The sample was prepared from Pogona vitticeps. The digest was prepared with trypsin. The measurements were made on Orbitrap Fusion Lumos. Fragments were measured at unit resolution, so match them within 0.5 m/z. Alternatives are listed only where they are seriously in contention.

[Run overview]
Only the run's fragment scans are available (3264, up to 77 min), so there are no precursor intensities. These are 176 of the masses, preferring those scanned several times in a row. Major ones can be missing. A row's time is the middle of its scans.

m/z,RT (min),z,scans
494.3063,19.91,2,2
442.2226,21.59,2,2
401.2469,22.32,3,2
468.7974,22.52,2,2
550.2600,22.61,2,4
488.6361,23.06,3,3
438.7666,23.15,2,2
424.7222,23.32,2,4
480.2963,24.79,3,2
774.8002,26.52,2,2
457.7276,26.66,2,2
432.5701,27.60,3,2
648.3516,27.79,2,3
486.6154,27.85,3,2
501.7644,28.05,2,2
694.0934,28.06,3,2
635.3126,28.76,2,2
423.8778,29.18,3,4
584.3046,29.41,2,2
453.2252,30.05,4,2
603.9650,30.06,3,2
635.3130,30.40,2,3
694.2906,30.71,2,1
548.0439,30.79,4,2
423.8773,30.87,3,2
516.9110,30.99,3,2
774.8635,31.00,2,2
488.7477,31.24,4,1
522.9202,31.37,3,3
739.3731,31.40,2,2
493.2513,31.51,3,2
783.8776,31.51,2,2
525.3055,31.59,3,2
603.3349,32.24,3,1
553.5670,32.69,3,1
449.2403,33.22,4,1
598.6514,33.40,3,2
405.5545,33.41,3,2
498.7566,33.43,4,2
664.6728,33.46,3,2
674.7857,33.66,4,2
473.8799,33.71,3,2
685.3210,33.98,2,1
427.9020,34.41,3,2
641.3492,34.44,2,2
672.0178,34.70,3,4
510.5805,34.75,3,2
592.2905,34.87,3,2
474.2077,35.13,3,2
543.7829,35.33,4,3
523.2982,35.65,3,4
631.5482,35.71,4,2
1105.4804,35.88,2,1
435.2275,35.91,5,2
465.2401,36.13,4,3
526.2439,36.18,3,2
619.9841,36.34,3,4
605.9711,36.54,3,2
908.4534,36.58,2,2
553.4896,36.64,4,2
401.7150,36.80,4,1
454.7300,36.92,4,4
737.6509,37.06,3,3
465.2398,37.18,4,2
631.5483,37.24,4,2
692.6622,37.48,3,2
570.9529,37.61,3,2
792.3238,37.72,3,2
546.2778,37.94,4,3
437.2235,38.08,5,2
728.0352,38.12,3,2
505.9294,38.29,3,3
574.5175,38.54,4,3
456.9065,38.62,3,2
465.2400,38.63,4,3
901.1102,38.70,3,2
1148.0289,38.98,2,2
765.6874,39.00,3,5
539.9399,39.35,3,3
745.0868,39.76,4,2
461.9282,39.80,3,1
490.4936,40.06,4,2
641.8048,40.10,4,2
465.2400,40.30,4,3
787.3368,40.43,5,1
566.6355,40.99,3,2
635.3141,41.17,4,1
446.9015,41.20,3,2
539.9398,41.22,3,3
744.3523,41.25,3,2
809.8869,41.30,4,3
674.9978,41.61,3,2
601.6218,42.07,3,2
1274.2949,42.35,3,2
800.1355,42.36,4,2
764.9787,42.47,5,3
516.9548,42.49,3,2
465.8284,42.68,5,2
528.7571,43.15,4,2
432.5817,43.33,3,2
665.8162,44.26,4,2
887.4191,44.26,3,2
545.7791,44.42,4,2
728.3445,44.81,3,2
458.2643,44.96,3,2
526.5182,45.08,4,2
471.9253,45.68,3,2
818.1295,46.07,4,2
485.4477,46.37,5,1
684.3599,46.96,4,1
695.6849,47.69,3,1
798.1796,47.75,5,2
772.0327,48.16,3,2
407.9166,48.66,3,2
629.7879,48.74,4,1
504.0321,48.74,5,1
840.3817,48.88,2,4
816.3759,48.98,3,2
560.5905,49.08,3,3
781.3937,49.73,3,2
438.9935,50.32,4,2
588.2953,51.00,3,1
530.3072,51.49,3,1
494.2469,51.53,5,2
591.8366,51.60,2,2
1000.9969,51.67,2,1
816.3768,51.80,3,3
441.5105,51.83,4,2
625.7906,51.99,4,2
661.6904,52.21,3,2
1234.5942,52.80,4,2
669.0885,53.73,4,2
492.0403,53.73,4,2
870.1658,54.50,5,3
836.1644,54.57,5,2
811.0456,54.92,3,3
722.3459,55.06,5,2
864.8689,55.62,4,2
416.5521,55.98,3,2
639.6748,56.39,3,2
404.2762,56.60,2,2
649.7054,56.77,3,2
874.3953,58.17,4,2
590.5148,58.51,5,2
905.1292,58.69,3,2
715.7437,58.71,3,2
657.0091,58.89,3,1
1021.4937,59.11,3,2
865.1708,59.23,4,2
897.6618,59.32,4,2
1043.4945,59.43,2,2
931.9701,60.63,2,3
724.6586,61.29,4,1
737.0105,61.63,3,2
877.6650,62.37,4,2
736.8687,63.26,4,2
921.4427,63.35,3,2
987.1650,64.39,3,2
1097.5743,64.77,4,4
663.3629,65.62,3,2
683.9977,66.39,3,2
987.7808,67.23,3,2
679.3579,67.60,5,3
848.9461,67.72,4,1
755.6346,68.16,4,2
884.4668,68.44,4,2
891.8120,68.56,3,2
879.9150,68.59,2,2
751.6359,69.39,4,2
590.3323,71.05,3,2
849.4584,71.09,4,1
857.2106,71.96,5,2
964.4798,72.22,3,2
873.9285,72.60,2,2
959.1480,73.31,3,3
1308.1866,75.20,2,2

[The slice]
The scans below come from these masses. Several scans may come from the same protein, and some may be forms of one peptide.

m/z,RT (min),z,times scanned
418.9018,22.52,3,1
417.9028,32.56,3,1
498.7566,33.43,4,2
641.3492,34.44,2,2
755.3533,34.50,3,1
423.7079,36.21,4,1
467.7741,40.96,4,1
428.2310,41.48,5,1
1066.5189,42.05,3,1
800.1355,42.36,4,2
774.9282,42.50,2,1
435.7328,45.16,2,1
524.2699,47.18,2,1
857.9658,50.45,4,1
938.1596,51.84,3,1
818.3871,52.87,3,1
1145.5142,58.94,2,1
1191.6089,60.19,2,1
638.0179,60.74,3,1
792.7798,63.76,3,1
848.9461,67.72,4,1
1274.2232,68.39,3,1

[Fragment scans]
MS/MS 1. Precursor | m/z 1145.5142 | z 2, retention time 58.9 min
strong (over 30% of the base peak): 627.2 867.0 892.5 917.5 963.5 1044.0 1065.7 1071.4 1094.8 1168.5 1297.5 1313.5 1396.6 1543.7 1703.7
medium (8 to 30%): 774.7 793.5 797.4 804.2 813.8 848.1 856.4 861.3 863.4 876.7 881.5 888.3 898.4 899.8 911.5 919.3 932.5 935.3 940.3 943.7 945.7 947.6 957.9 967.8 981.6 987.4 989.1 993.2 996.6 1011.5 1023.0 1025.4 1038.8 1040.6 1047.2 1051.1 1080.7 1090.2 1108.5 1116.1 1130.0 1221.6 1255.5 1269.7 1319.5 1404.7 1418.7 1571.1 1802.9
Peaks accounted for: 627.2: y4+; 797.4: y6+; 911.5: y7+; 1094.8: y18++; 1168.5: y9+; 1297.5: y10+; 1396.6: y11+; 1543.7: y12+; 1703.7: y13+; 1802.9: y14+
Proposed peptide: TSLADVC(cam)FVEEQNAVYC(cam)ER, 0.99

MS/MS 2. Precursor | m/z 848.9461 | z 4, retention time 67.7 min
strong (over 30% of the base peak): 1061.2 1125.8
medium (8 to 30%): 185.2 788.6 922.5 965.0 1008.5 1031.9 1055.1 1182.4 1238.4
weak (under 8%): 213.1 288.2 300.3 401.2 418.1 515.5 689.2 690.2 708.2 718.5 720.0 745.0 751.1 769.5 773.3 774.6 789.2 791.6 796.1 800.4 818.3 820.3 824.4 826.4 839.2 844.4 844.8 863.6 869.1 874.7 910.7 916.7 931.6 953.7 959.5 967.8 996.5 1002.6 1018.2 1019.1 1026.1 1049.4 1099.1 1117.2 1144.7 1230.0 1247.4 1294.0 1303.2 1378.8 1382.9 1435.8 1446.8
Peaks accounted for: 185.2: a2+; 213.1: b2+; 300.3: b3+; 689.2: y7+; 708.2: y20+++; 718.5: y14++; 788.6: y8+; 789.2: b7+; 839.2: y16++; 874.7: y17++; 916.7: y9+; 922.5: y25+++; 967.8: y18++; 1018.2: y19++; 1031.9: y10+ or y28+++; 1055.1: y29-H2O+++; 1061.2: y29+++; 1125.8: y21++; 1144.7: y11+; 1182.4: y22++; 1378.8: y13+; 1382.9: y25++; 1435.8: y14+
Proposed peptide: VLSAEEC(cam)QLIQSTWAKLGPHLDKVGGEALSR, 0.99

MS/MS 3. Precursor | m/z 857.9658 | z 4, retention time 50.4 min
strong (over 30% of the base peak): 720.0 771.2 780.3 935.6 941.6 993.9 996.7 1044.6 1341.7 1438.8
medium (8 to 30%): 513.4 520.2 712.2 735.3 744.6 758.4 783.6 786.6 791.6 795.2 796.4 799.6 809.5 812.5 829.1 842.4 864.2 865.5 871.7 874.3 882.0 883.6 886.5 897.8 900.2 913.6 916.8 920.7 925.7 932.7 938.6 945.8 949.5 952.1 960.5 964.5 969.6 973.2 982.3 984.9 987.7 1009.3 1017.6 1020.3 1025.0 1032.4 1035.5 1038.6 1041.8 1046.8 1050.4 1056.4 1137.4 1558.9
Peaks accounted for: 513.4: y5+; 720.0: y15++; 744.6: b15++; 780.3: b16++; 799.6: y8+; 864.2: b18++; 886.5: y9+; 913.6: a9+; 941.6: b9+; 945.8: b19++; 949.5: b29+++; 1038.6: b10+; 1044.6: y11+; 1050.4: y22++; 1341.7: y14+; 1438.8: y15+; 1558.9: b16+
Proposed peptide: HILPRGAPVPPPPASAPAYTPPSISASSQAPAVAR, 0.99

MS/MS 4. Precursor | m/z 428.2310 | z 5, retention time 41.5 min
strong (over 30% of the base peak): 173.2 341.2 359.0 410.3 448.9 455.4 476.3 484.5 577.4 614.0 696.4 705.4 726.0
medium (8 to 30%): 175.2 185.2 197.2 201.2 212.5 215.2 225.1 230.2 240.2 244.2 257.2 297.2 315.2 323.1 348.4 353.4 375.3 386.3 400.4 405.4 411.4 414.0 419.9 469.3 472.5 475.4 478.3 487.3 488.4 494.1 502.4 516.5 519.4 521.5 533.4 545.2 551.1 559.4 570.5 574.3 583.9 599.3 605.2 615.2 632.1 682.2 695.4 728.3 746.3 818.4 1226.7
Peaks accounted for: 175.2: y1+; 244.2: b4++; 257.2: b2+; 353.4: y6++; 375.3: y3+; 386.3: b3+; 455.4: y12+++; 469.3: b4-H2O+; 476.3: y4+; 484.5: y13+++; 487.3: b4+; 559.4: y5-H2O+; 570.5: y10++; 574.3: b5+; 577.4: y5+; 614.0: y11++; 705.4: y6+; 726.0: y13++; 818.4: y7+; 1226.7: y11+
Proposed peptide: KQETSISHSSSFLKTTSIR, 0.99

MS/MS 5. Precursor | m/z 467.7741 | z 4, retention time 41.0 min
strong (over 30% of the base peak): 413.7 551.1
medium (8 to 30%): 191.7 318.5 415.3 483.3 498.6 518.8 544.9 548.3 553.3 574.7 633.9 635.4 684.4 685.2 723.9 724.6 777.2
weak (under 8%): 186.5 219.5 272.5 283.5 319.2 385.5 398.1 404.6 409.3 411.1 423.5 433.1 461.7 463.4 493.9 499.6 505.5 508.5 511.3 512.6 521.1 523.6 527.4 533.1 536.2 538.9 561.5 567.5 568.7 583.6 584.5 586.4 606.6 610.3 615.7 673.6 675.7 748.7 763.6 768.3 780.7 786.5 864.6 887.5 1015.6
Peaks accounted for: 219.5: b2+; 272.5: y2+; 318.5: y5++; 385.5: y3+; 498.6: y4+; 499.6: y4+ isotope; 518.8: y14+++; 551.1: y15+++; 553.3: b11++; 574.7: y16+++ or y10-H2O++; 583.6: y10++; 633.9: y11++; 635.4: y5+; 684.4: y12++; 748.7: y13++; 763.6: y6+; 777.2: y14++; 864.6: y7+
Proposed peptide: FAPGKTTTTVTKHILPR, 0.99

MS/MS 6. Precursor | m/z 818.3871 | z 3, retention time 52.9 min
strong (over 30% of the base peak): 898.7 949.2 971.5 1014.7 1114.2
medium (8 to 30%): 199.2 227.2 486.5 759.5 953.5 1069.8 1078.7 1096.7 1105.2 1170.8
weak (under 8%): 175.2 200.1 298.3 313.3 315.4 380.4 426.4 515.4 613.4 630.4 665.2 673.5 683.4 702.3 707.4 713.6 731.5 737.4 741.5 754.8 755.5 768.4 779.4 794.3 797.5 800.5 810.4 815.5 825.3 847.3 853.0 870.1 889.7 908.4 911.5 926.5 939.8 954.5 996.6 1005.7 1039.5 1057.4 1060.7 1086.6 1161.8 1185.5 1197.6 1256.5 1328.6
Peaks accounted for: 175.2: y1+; 199.2: a2+; 227.2: b2+; 298.3: b3+; 313.3: y2-H2O+; 380.4: y6++; 486.5: y8++; 515.4: y4+; 613.4: y5-NH3+; 630.4: y5+; 673.5: y11++; 741.5: y6-H2O+; 754.8: y12++; 759.5: y6+; 870.1: y14++; 898.7: y15++; 949.2: y16++; 953.5: y8-H2O+; 971.5: y8+; 1014.7: y17++; 1069.8: y18-H2O++; 1078.7: y18++; 1086.6: y9+; 1105.2: y19-H2O++; 1114.2: y19++; 1170.8: y20++
Proposed peptide: ILAQMTGTEYMQDPDEDALRR, 0.99

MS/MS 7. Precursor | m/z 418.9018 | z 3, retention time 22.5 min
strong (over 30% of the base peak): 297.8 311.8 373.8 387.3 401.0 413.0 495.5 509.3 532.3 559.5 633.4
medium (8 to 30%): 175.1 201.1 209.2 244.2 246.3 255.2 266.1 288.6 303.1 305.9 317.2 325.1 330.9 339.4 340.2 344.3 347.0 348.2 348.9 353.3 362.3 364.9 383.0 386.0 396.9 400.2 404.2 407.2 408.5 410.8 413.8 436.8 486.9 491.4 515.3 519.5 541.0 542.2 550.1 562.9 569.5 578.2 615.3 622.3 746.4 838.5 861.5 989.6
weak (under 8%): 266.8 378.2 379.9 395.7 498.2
Peaks accounted for: no ion series assigned
Proposed peptide: unknown

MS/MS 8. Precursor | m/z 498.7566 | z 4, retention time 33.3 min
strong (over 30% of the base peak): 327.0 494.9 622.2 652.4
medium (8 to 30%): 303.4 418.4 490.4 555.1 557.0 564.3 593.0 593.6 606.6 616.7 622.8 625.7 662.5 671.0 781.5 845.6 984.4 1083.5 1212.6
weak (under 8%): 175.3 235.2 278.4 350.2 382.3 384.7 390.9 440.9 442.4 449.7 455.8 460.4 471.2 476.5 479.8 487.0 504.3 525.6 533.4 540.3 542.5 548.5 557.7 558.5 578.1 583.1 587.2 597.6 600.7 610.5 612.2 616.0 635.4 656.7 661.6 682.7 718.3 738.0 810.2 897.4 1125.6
Peaks accounted for: 175.3: y1+; 542.5: y10++; 555.1: b5+; 606.6: y12++; 622.2: y18+++; 652.4: b6+; 671.0: y13++; 781.5: b7+; 897.4: y8+; 1083.5: y10+
Proposed peptide: QDPVDPEAGSVPDAIRAVR, 0.55

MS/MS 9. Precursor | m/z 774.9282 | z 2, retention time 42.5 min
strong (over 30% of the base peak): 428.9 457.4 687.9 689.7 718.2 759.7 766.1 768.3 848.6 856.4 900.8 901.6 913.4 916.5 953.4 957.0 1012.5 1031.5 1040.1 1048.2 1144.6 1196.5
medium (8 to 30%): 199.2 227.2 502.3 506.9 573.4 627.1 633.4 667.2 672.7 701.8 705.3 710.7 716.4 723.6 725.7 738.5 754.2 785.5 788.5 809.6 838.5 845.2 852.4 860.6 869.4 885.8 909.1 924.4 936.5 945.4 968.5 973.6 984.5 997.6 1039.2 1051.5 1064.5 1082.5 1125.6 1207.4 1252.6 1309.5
Compared with scan 2, this peptide measures about 1843.91 Da lighter. Recurring here: scan 2's y8+, y9+ and y11+.
Peaks accounted for: 633.4: b6+; 687.9: b14++; 689.7: y7+ or y13++; 766.1: prec-H2O++; 788.5: y8+; 860.6: b8+; 916.5: y9+; 1031.5: y10+; 1144.6: y11+
Proposed peptide: LGPHLDKVGGEALSR, 0.99

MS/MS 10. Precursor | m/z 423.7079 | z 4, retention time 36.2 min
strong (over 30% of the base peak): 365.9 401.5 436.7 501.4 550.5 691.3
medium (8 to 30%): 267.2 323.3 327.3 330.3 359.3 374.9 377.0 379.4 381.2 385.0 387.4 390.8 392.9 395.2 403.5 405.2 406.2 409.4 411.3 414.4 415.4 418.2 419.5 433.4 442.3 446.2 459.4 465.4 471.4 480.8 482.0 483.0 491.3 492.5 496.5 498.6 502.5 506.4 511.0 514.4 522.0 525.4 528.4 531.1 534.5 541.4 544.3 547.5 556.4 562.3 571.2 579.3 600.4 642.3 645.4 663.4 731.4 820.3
Peaks accounted for: 365.9: y7++; 401.5: y8++; 405.2: a3+; 436.7: y9++; 446.2: b7++; 482.0: b8++; 501.4: y10++; 531.1: y4+; 562.3: b4+; 691.3: b5+; 820.3: b6+
Proposed peptide: FREEEEAAAAGERAR, 0.99

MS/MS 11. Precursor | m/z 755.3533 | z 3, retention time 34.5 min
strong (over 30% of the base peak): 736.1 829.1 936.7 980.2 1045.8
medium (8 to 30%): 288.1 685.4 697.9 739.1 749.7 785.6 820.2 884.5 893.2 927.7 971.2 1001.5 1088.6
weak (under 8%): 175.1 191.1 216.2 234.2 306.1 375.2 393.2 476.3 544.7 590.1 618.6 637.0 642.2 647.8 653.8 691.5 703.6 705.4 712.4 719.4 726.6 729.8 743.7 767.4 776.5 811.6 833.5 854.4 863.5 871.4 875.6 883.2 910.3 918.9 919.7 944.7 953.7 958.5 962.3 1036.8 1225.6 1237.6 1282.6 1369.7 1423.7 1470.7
Peaks accounted for: 175.1: b2+; 216.2: y2-H2O+; 234.2: y2+; 288.1: b3-H2O+; 306.1: b3+; 375.2: b4-H2O+; 393.2: b4+; 476.3: y4+; 685.4: y13++; 705.4: y6+; 736.1: y14++; 749.7: prec-H2O+++; 785.6: y15++; 820.2: y16-H2O++; 829.1: y16++; 833.5: y7+; 893.2: y17++; 927.7: y18-H2O++; 936.7: y18++; 971.2: y19-H2O++; 980.2: y19++; 1001.5: y9+; 1045.8: y20++; 1088.6: y10+; 1225.6: y11+; 1282.6: y12+; 1369.7: y13+; 1470.7: y14+
Proposed peptide: SSMSSQSVTSGHSPAKNDLESK, 0.99

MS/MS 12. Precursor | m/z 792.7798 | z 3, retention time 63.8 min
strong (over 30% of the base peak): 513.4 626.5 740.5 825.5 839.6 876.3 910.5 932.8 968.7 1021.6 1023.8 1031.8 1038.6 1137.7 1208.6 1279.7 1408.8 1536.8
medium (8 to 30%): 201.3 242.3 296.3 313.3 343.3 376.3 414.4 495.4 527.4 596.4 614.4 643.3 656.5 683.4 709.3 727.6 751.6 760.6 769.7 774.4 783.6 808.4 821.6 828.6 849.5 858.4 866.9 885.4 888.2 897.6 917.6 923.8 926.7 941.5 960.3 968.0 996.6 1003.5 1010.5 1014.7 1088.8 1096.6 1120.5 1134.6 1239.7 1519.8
Peaks accounted for: 201.3: b2+; 296.3: b3-H2O+; 376.3: y3+; 414.4: a4+; 495.4: b5-H2O+ or y4-H2O+; 513.4: y4+ or b5+; 626.5: y5+ or b6+; 727.6: b7+; 740.5: y6+; 821.6: y7-H2O+; 825.5: y15++; 839.6: y7+; 876.3: y16++ or b17++; 910.5: y8+; 923.8: b18-H2O++ or y17-H2O++; 932.8: y17++ or b18++; 968.0: y18++; 968.7: b9+; 1021.6: y9-NH3+; 1031.8: y19++; 1038.6: y9+; 1088.8: y20++; 1137.7: y10+; 1208.6: y11+; 1239.7: b12+; 1279.7: y12+; 1408.8: y13+; 1536.8: y14+
Proposed peptide: VTLQAITLQEAAVQAVNLHTQK, 0.99

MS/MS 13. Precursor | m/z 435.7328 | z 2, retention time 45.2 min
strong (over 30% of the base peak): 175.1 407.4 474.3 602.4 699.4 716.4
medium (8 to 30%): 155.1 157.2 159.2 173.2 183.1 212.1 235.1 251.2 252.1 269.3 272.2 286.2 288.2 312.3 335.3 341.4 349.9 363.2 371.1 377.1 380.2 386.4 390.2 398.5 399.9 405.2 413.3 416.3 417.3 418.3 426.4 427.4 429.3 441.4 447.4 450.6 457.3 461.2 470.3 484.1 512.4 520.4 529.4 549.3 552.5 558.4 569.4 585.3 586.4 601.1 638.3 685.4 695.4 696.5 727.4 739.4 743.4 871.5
Peaks accounted for: 155.1: b2+; 159.2: immonium W; 175.1: y1+; 251.2: b3-H2O+; 252.1: b3-NH3+; 269.3: b3+; 288.2: y2+; 380.2: b4-NH3+; 407.4: y6++; 457.3: y3-NH3+; 474.3: y3+; 585.3: y4-NH3+; 602.4: y4+; 699.4: y5-NH3+; 716.4: y5+
Proposed peptide: GPNQWIR, 0.99

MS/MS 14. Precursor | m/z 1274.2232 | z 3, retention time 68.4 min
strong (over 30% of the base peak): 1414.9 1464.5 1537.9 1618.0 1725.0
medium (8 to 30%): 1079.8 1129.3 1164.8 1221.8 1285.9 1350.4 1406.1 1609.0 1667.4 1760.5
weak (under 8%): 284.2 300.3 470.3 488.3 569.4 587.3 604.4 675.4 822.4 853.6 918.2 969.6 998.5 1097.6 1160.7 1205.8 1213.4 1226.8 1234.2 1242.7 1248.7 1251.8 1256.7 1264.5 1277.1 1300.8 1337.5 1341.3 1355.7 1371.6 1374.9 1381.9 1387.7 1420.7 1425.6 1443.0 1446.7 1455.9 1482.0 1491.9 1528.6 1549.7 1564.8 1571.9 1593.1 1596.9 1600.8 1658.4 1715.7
Peaks accounted for: 284.2: b3-H2O+; 470.3: b5-H2O+; 488.3: b5+; 569.4: b6-H2O+; 604.4: y5+; 675.4: y6+; 822.4: y7+; 853.6: y13++; 918.2: y14++; 969.6: y8+; 1079.8: y16++; 1097.6: y9+; 1129.3: y17++; 1164.8: y18++; 1221.8: y19++; 1226.8: y10+; 1251.8: b11+; 1285.9: y20++; 1350.4: y21++; 1406.1: y22-H2O++ or y22-NH3++; 1414.9: y22++; 1464.5: y23++; 1537.9: y24++; 1549.7: y12+; 1564.8: b14+; 1609.0: y25-H2O++ or b26++; 1618.0: y25++; 1667.4: y26++; 1725.0: y27++; 1760.5: y28++
Proposed peptide: TSLADVC(cam)FVEEQNAVYC(cam)ERC(cam)YEQFFAPTC(cam)AR, 0.99

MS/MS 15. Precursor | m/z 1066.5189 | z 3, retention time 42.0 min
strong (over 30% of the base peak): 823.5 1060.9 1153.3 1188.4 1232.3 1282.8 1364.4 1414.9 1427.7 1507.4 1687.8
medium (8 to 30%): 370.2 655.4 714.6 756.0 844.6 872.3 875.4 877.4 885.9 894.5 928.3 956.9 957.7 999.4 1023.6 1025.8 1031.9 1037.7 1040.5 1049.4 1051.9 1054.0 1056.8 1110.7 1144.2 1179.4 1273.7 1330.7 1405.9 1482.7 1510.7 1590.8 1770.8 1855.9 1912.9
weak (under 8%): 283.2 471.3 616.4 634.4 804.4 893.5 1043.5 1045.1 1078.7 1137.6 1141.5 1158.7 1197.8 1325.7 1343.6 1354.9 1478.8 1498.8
Peaks accounted for: 370.2: b4+; 471.3: b5+; 616.4: b6-H2O+; 634.4: b6+; 655.4: y6+; 714.6: y14++; 756.0: b16++; 823.5: y8+; 844.6: y16++; 875.4: b9-H2O+; 885.9: b18++; 893.5: b9+; 894.5: y9+; 928.3: y18++; 956.9: y19++; 1023.6: y10+; 1025.8: y20++; 1037.7: y31+++; 1043.5: b11-H2O+; 1110.7: y11+; 1144.2: y23-H2O++ or b23-NH3++; 1153.3: y23++; 1188.4: b24++ or y24++; 1232.3: y25++; 1273.7: y12+; 1282.8: y26++; 1325.7: b14-NH3+; 1330.7: y13+; 1364.4: y27++; 1405.9: y28-H2O++; 1414.9: y28++; 1427.7: y14+; 1478.8: y29++; 1507.4: y30++; 1510.7: b16+; 1590.8: y15+; 1687.8: y16+; 1770.8: b18+; 1855.9: y18+; 1912.9: y19+
Proposed peptide: SPGQTYTSAPASHGPAPYPGYSEAPAPASKPR, 0.99

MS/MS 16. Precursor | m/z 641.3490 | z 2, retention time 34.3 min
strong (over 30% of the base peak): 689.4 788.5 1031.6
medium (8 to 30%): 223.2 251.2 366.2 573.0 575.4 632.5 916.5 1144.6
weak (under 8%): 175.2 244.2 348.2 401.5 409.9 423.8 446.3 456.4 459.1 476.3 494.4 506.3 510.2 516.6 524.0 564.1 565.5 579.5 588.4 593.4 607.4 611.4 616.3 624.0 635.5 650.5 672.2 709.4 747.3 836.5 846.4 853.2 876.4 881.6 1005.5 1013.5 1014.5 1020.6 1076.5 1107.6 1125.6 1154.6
Compared with scan 9, the neutral mass is about 267.16 Da lighter. Recurring here: scan 9's y8+, y9+, y10+ and y11+. Shifted by that mass: that scan's b6+ to 366.2 (b3+ here), b8+ to 593.4 (b5+ here).
Peaks accounted for: 223.2: a2+; 251.2: b2+; 348.2: b3-H2O+; 366.2: b3+; 446.3: y4+; 476.3: b4-H2O+; 494.4: b4+; 516.6: y10++; 565.5: a5+; 573.0: y11++; 575.4: y5+ or b5-H2O+; 593.4: b5+; 650.5: b6+; 689.4: y7+; 788.5: y8+; 836.5: b8+; 916.5: y9+; 1013.5: y10-H2O+; 1020.6: b10+; 1031.6: y10+; 1107.6: b11+; 1144.6: y11+
Proposed peptide: HLDKVGGEALSR, 0.99

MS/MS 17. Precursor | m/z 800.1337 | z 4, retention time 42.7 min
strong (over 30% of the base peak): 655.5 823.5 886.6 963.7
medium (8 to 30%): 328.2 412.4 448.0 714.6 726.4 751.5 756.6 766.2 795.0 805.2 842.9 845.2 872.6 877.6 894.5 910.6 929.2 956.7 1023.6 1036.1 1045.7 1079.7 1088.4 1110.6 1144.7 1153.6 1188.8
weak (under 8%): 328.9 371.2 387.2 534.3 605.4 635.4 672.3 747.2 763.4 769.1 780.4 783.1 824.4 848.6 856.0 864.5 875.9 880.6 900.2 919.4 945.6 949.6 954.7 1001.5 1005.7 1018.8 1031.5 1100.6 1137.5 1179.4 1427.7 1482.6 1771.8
Same neutral mass as scan 15, at another charge. The peaks in common include that scan's y6+, y8+, y9+, y10+, y11+, y14+ and y14++.
Peaks accounted for: 328.2: y6++; 412.4: y8++; 448.0: y9++; 655.5: y6+; 714.6: y14++; 726.4: y7+; 769.1: y23+++; 823.5: y8+; 824.4: y8+ isotope; 877.6: y9-NH3+ or b18-NH3++; 894.5: y9+; 919.4: y18-H2O++; 1023.6: y10+; 1088.4: b22++; 1110.6: y11+; 1188.8: y24++; 1427.7: y14+
Proposed peptide: SPGQTYTSAPASHGPAPYPGYSEAPAPASKPR, 0.90

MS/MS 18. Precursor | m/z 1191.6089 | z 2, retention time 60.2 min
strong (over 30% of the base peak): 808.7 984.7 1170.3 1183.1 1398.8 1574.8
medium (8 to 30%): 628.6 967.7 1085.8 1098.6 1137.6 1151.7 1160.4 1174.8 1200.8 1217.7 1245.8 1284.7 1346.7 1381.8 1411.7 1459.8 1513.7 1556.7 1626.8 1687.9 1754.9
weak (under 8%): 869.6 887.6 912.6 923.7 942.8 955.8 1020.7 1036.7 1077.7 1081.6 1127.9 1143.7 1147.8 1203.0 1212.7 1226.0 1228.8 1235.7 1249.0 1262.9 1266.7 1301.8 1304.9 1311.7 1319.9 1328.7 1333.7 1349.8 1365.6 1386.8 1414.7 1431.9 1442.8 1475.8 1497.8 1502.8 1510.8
Peaks accounted for: 808.7: y7+; 869.6: b7+; 984.7: b8+; 1036.7: y9+; 1081.6: b9-NH3+; 1098.6: b9+; 1137.6: y10+; 1245.8: b10+; 1266.7: y11-H2O+; 1284.7: y11+; 1328.7: b11-H2O+; 1346.7: b11+; 1381.8: y12-NH3+; 1398.8: y12+; 1442.8: b12-NH3+; 1459.8: b12+; 1513.7: y13+; 1556.7: b13-H2O+; 1574.8: b13+; 1626.8: y14+; 1687.9: b14+; 1754.9: y15+
Proposed peptide: RLTQEQLDNFTLDINTAYAR, 0.99

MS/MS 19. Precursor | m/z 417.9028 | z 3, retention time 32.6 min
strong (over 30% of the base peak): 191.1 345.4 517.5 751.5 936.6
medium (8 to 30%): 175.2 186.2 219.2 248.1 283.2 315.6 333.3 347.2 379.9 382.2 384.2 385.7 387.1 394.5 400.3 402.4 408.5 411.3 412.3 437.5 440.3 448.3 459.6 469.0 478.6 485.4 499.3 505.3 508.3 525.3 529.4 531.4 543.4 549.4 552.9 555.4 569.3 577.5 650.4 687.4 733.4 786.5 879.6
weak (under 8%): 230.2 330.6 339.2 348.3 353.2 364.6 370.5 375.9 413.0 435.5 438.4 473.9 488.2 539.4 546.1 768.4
Against scan 5, this peptide measures about 616.38 Da lighter. Recurring here: that scan's b2+. Shifted by that mass, divided by the ion's charge: that scan's y7+ to 248.1 (y2+ here), y13++ to 440.3 (y8++ here), y14++ to 469.0 (y9++ here), y15+++ to 345.4 (y10+++ here).
Peaks accounted for: 191.1: a2+; 219.2: b2+; 230.2: y2-H2O+; 248.1: y2+; 345.4: y10+++; 347.2: y3+; 440.3: y8++; 448.3: y4+; 469.0: y9++; 517.5: y10++; 549.4: y5+; 552.9: y11++; 650.4: y6+; 751.5: y7+; 786.5: b8-H2O+; 879.6: y8+; 936.6: y9+
Proposed peptide: FAPGKTTTTVTK, 0.99

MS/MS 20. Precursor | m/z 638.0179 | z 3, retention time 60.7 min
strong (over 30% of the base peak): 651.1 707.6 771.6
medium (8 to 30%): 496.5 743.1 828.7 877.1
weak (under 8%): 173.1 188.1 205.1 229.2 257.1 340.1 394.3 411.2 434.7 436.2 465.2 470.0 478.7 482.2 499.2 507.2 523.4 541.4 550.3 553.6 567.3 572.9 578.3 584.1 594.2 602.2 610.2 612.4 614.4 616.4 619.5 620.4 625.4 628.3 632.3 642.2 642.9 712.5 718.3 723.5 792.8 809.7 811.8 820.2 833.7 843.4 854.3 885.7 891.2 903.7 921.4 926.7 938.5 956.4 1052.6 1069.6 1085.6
Peaks accounted for: 257.1: b3+; 496.5: y8++; 499.2: b6+; 612.4: b7+; 628.3: y5+; 651.1: y11++; 707.6: y12++; 743.1: y13++; 771.6: y14++; 828.7: y15++; 885.7: y16++; 921.4: b10+
Proposed peptide: AANNGALPPDLSYIIRAR, 0.99

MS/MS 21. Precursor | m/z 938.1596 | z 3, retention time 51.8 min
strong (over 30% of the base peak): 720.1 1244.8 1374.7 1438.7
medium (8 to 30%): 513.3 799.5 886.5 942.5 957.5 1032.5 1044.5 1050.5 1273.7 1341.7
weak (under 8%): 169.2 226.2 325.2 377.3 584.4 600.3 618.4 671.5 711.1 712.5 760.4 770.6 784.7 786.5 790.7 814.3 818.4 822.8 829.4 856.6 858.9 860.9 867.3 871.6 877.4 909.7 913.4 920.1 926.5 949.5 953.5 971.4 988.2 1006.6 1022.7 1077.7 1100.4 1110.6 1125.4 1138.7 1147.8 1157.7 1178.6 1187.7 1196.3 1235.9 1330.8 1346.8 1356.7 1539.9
Relative to scan 3, this peptide measures about 616.38 Da lighter. Shared peaks include scan 3's y5+, y8+, y9+, y11+, y14+, y15+, y15++ and y22++. Moved by the same mass: that scan's b9+ to 325.2 (b4+ here), b16+ to 942.5 (b11+ here).
Peaks accounted for: 226.2: b3+; 325.2: b4+; 513.3: y5+; 584.4: y6+; 671.5: y14++; 712.5: y7+; 720.1: y15++; 770.6: y16++; 799.5: y8+; 871.6: b10+; 886.5: y9+; 942.5: b11+; 957.5: y10+; 971.4: y20++; 1044.5: y11+; 1050.5: y22++; 1110.6: b13+; 1138.7: y24-H2O++; 1147.8: y24++; 1157.7: y12+; 1196.3: y25++; 1244.8: y26++ or y13+; 1273.7: b14+; 1341.7: y14+; 1356.7: b15-H2O+; 1374.7: b15+; 1438.7: y15+; 1539.9: y16+
Proposed peptide: GAPVPPPPASAPAYTPPSISASSQAPAVAR, 0.99

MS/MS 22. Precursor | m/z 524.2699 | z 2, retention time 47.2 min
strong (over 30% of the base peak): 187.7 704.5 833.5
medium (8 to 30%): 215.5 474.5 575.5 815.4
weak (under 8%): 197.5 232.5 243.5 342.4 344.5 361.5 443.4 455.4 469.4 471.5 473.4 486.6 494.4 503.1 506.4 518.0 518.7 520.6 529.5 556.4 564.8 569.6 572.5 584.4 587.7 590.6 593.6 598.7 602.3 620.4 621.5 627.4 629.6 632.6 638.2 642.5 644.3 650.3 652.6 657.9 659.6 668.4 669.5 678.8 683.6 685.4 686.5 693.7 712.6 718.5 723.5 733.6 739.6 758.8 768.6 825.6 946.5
Peaks accounted for: 215.5: b2+; 361.5: y3+; 455.4: b4-H2O+; 473.4: b4+; 474.5: y4+; 556.4: b5-H2O+; 575.5: y5+; 669.5: b6-H2O+; 686.5: y6-H2O+; 704.5: y6+; 815.4: y7-H2O+; 833.5: y7+
Proposed peptide: TLEETLEGR, 0.99

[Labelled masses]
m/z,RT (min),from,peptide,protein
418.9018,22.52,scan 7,unknown,-
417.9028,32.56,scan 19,FAPGKTTTTVTK,LDB3
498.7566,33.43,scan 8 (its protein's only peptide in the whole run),QDPVDPEAGSVPDAIRAVR (uncertain),"LOW QUALITY PROTEIN: uncharacterized protein (A0ABM5FTV9), if the peptide is right (rests on one peptide)"
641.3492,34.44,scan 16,HLDKVGGEALSR,Hemoglobin subunit alpha-D-like (A0A6J0V5V6) (or a close relative)
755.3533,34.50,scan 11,SSMSSQSVTSGHSPAKNDLESK,LDB3
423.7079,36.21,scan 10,FREEEEAAAAGERAR,CFAP418
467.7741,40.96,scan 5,FAPGKTTTTVTKHILPR,LDB3
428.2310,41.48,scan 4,KQETSISHSSSFLKTTSIR,LDB3
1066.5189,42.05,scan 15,SPGQTYTSAPASHGPAPYPGYSEAPAPASKPR,LDB3
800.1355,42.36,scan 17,SPGQTYTSAPASHGPAPYPGYSEAPAPASKPR,LDB3
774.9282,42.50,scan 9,LGPHLDKVGGEALSR,Hemoglobin subunit alpha-D-like (A0A6J0V5V6) (or a close relative)
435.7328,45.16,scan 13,GPNQWIR,PDHA1
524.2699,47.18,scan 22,TLEETLEGR,IMMT
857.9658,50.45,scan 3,HILPRGAPVPPPPASAPAYTPPSISASSQAPAVAR,LDB3
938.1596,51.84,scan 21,GAPVPPPPASAPAYTPPSISASSQAPAVAR,LDB3
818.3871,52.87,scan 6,ILAQMTGTEYMQDPDEDALRR,LDB3
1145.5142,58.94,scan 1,TSLADVC(cam)FVEEQNAVYC(cam)ER,LDB3
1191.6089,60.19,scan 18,RLTQEQLDNFTLDINTAYAR,IMMT
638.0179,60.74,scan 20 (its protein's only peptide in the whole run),AANNGALPPDLSYIIRAR,CYC1 (rests on one peptide)
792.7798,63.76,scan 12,VTLQAITLQEAAVQAVNLHTQK,IMMT
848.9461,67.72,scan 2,VLSAEEC(cam)QLIQSTWAKLGPHLDKVGGEALSR,Hemoglobin subunit alpha-D-like (A0A6J0V5V6) (or a close relative)
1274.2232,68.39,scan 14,TSLADVC(cam)FVEEQNAVYC(cam)ERC(cam)YEQFFAPTC(cam)AR,LDB3

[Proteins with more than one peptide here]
- Scans 1, 3, 4, 5, 6, 11, 14, 15, 17, 19 and 21: 10 peptides of LIM domain-binding protein 3 isoform X1 (LDB3, A0A6J0ULN4). These scans cover residues 147-187, 290-310, 467-498, 555-601 and 650-680 of its 795 residues.
- Scans 2, 9 and 16: 3 peptides of Hemoglobin subunit alpha-D-like (LOC110089112, A0A6J0V5V6). These scans cover residues 2-32 of its 142 residues.
- Scans 12, 18 and 22: 3 peptides of MICOS complex subunit MIC60 (IMMT, A0A6J0TVT4). These scans cover residues 230-251, 272-280 and 522-541 of its 752 residues.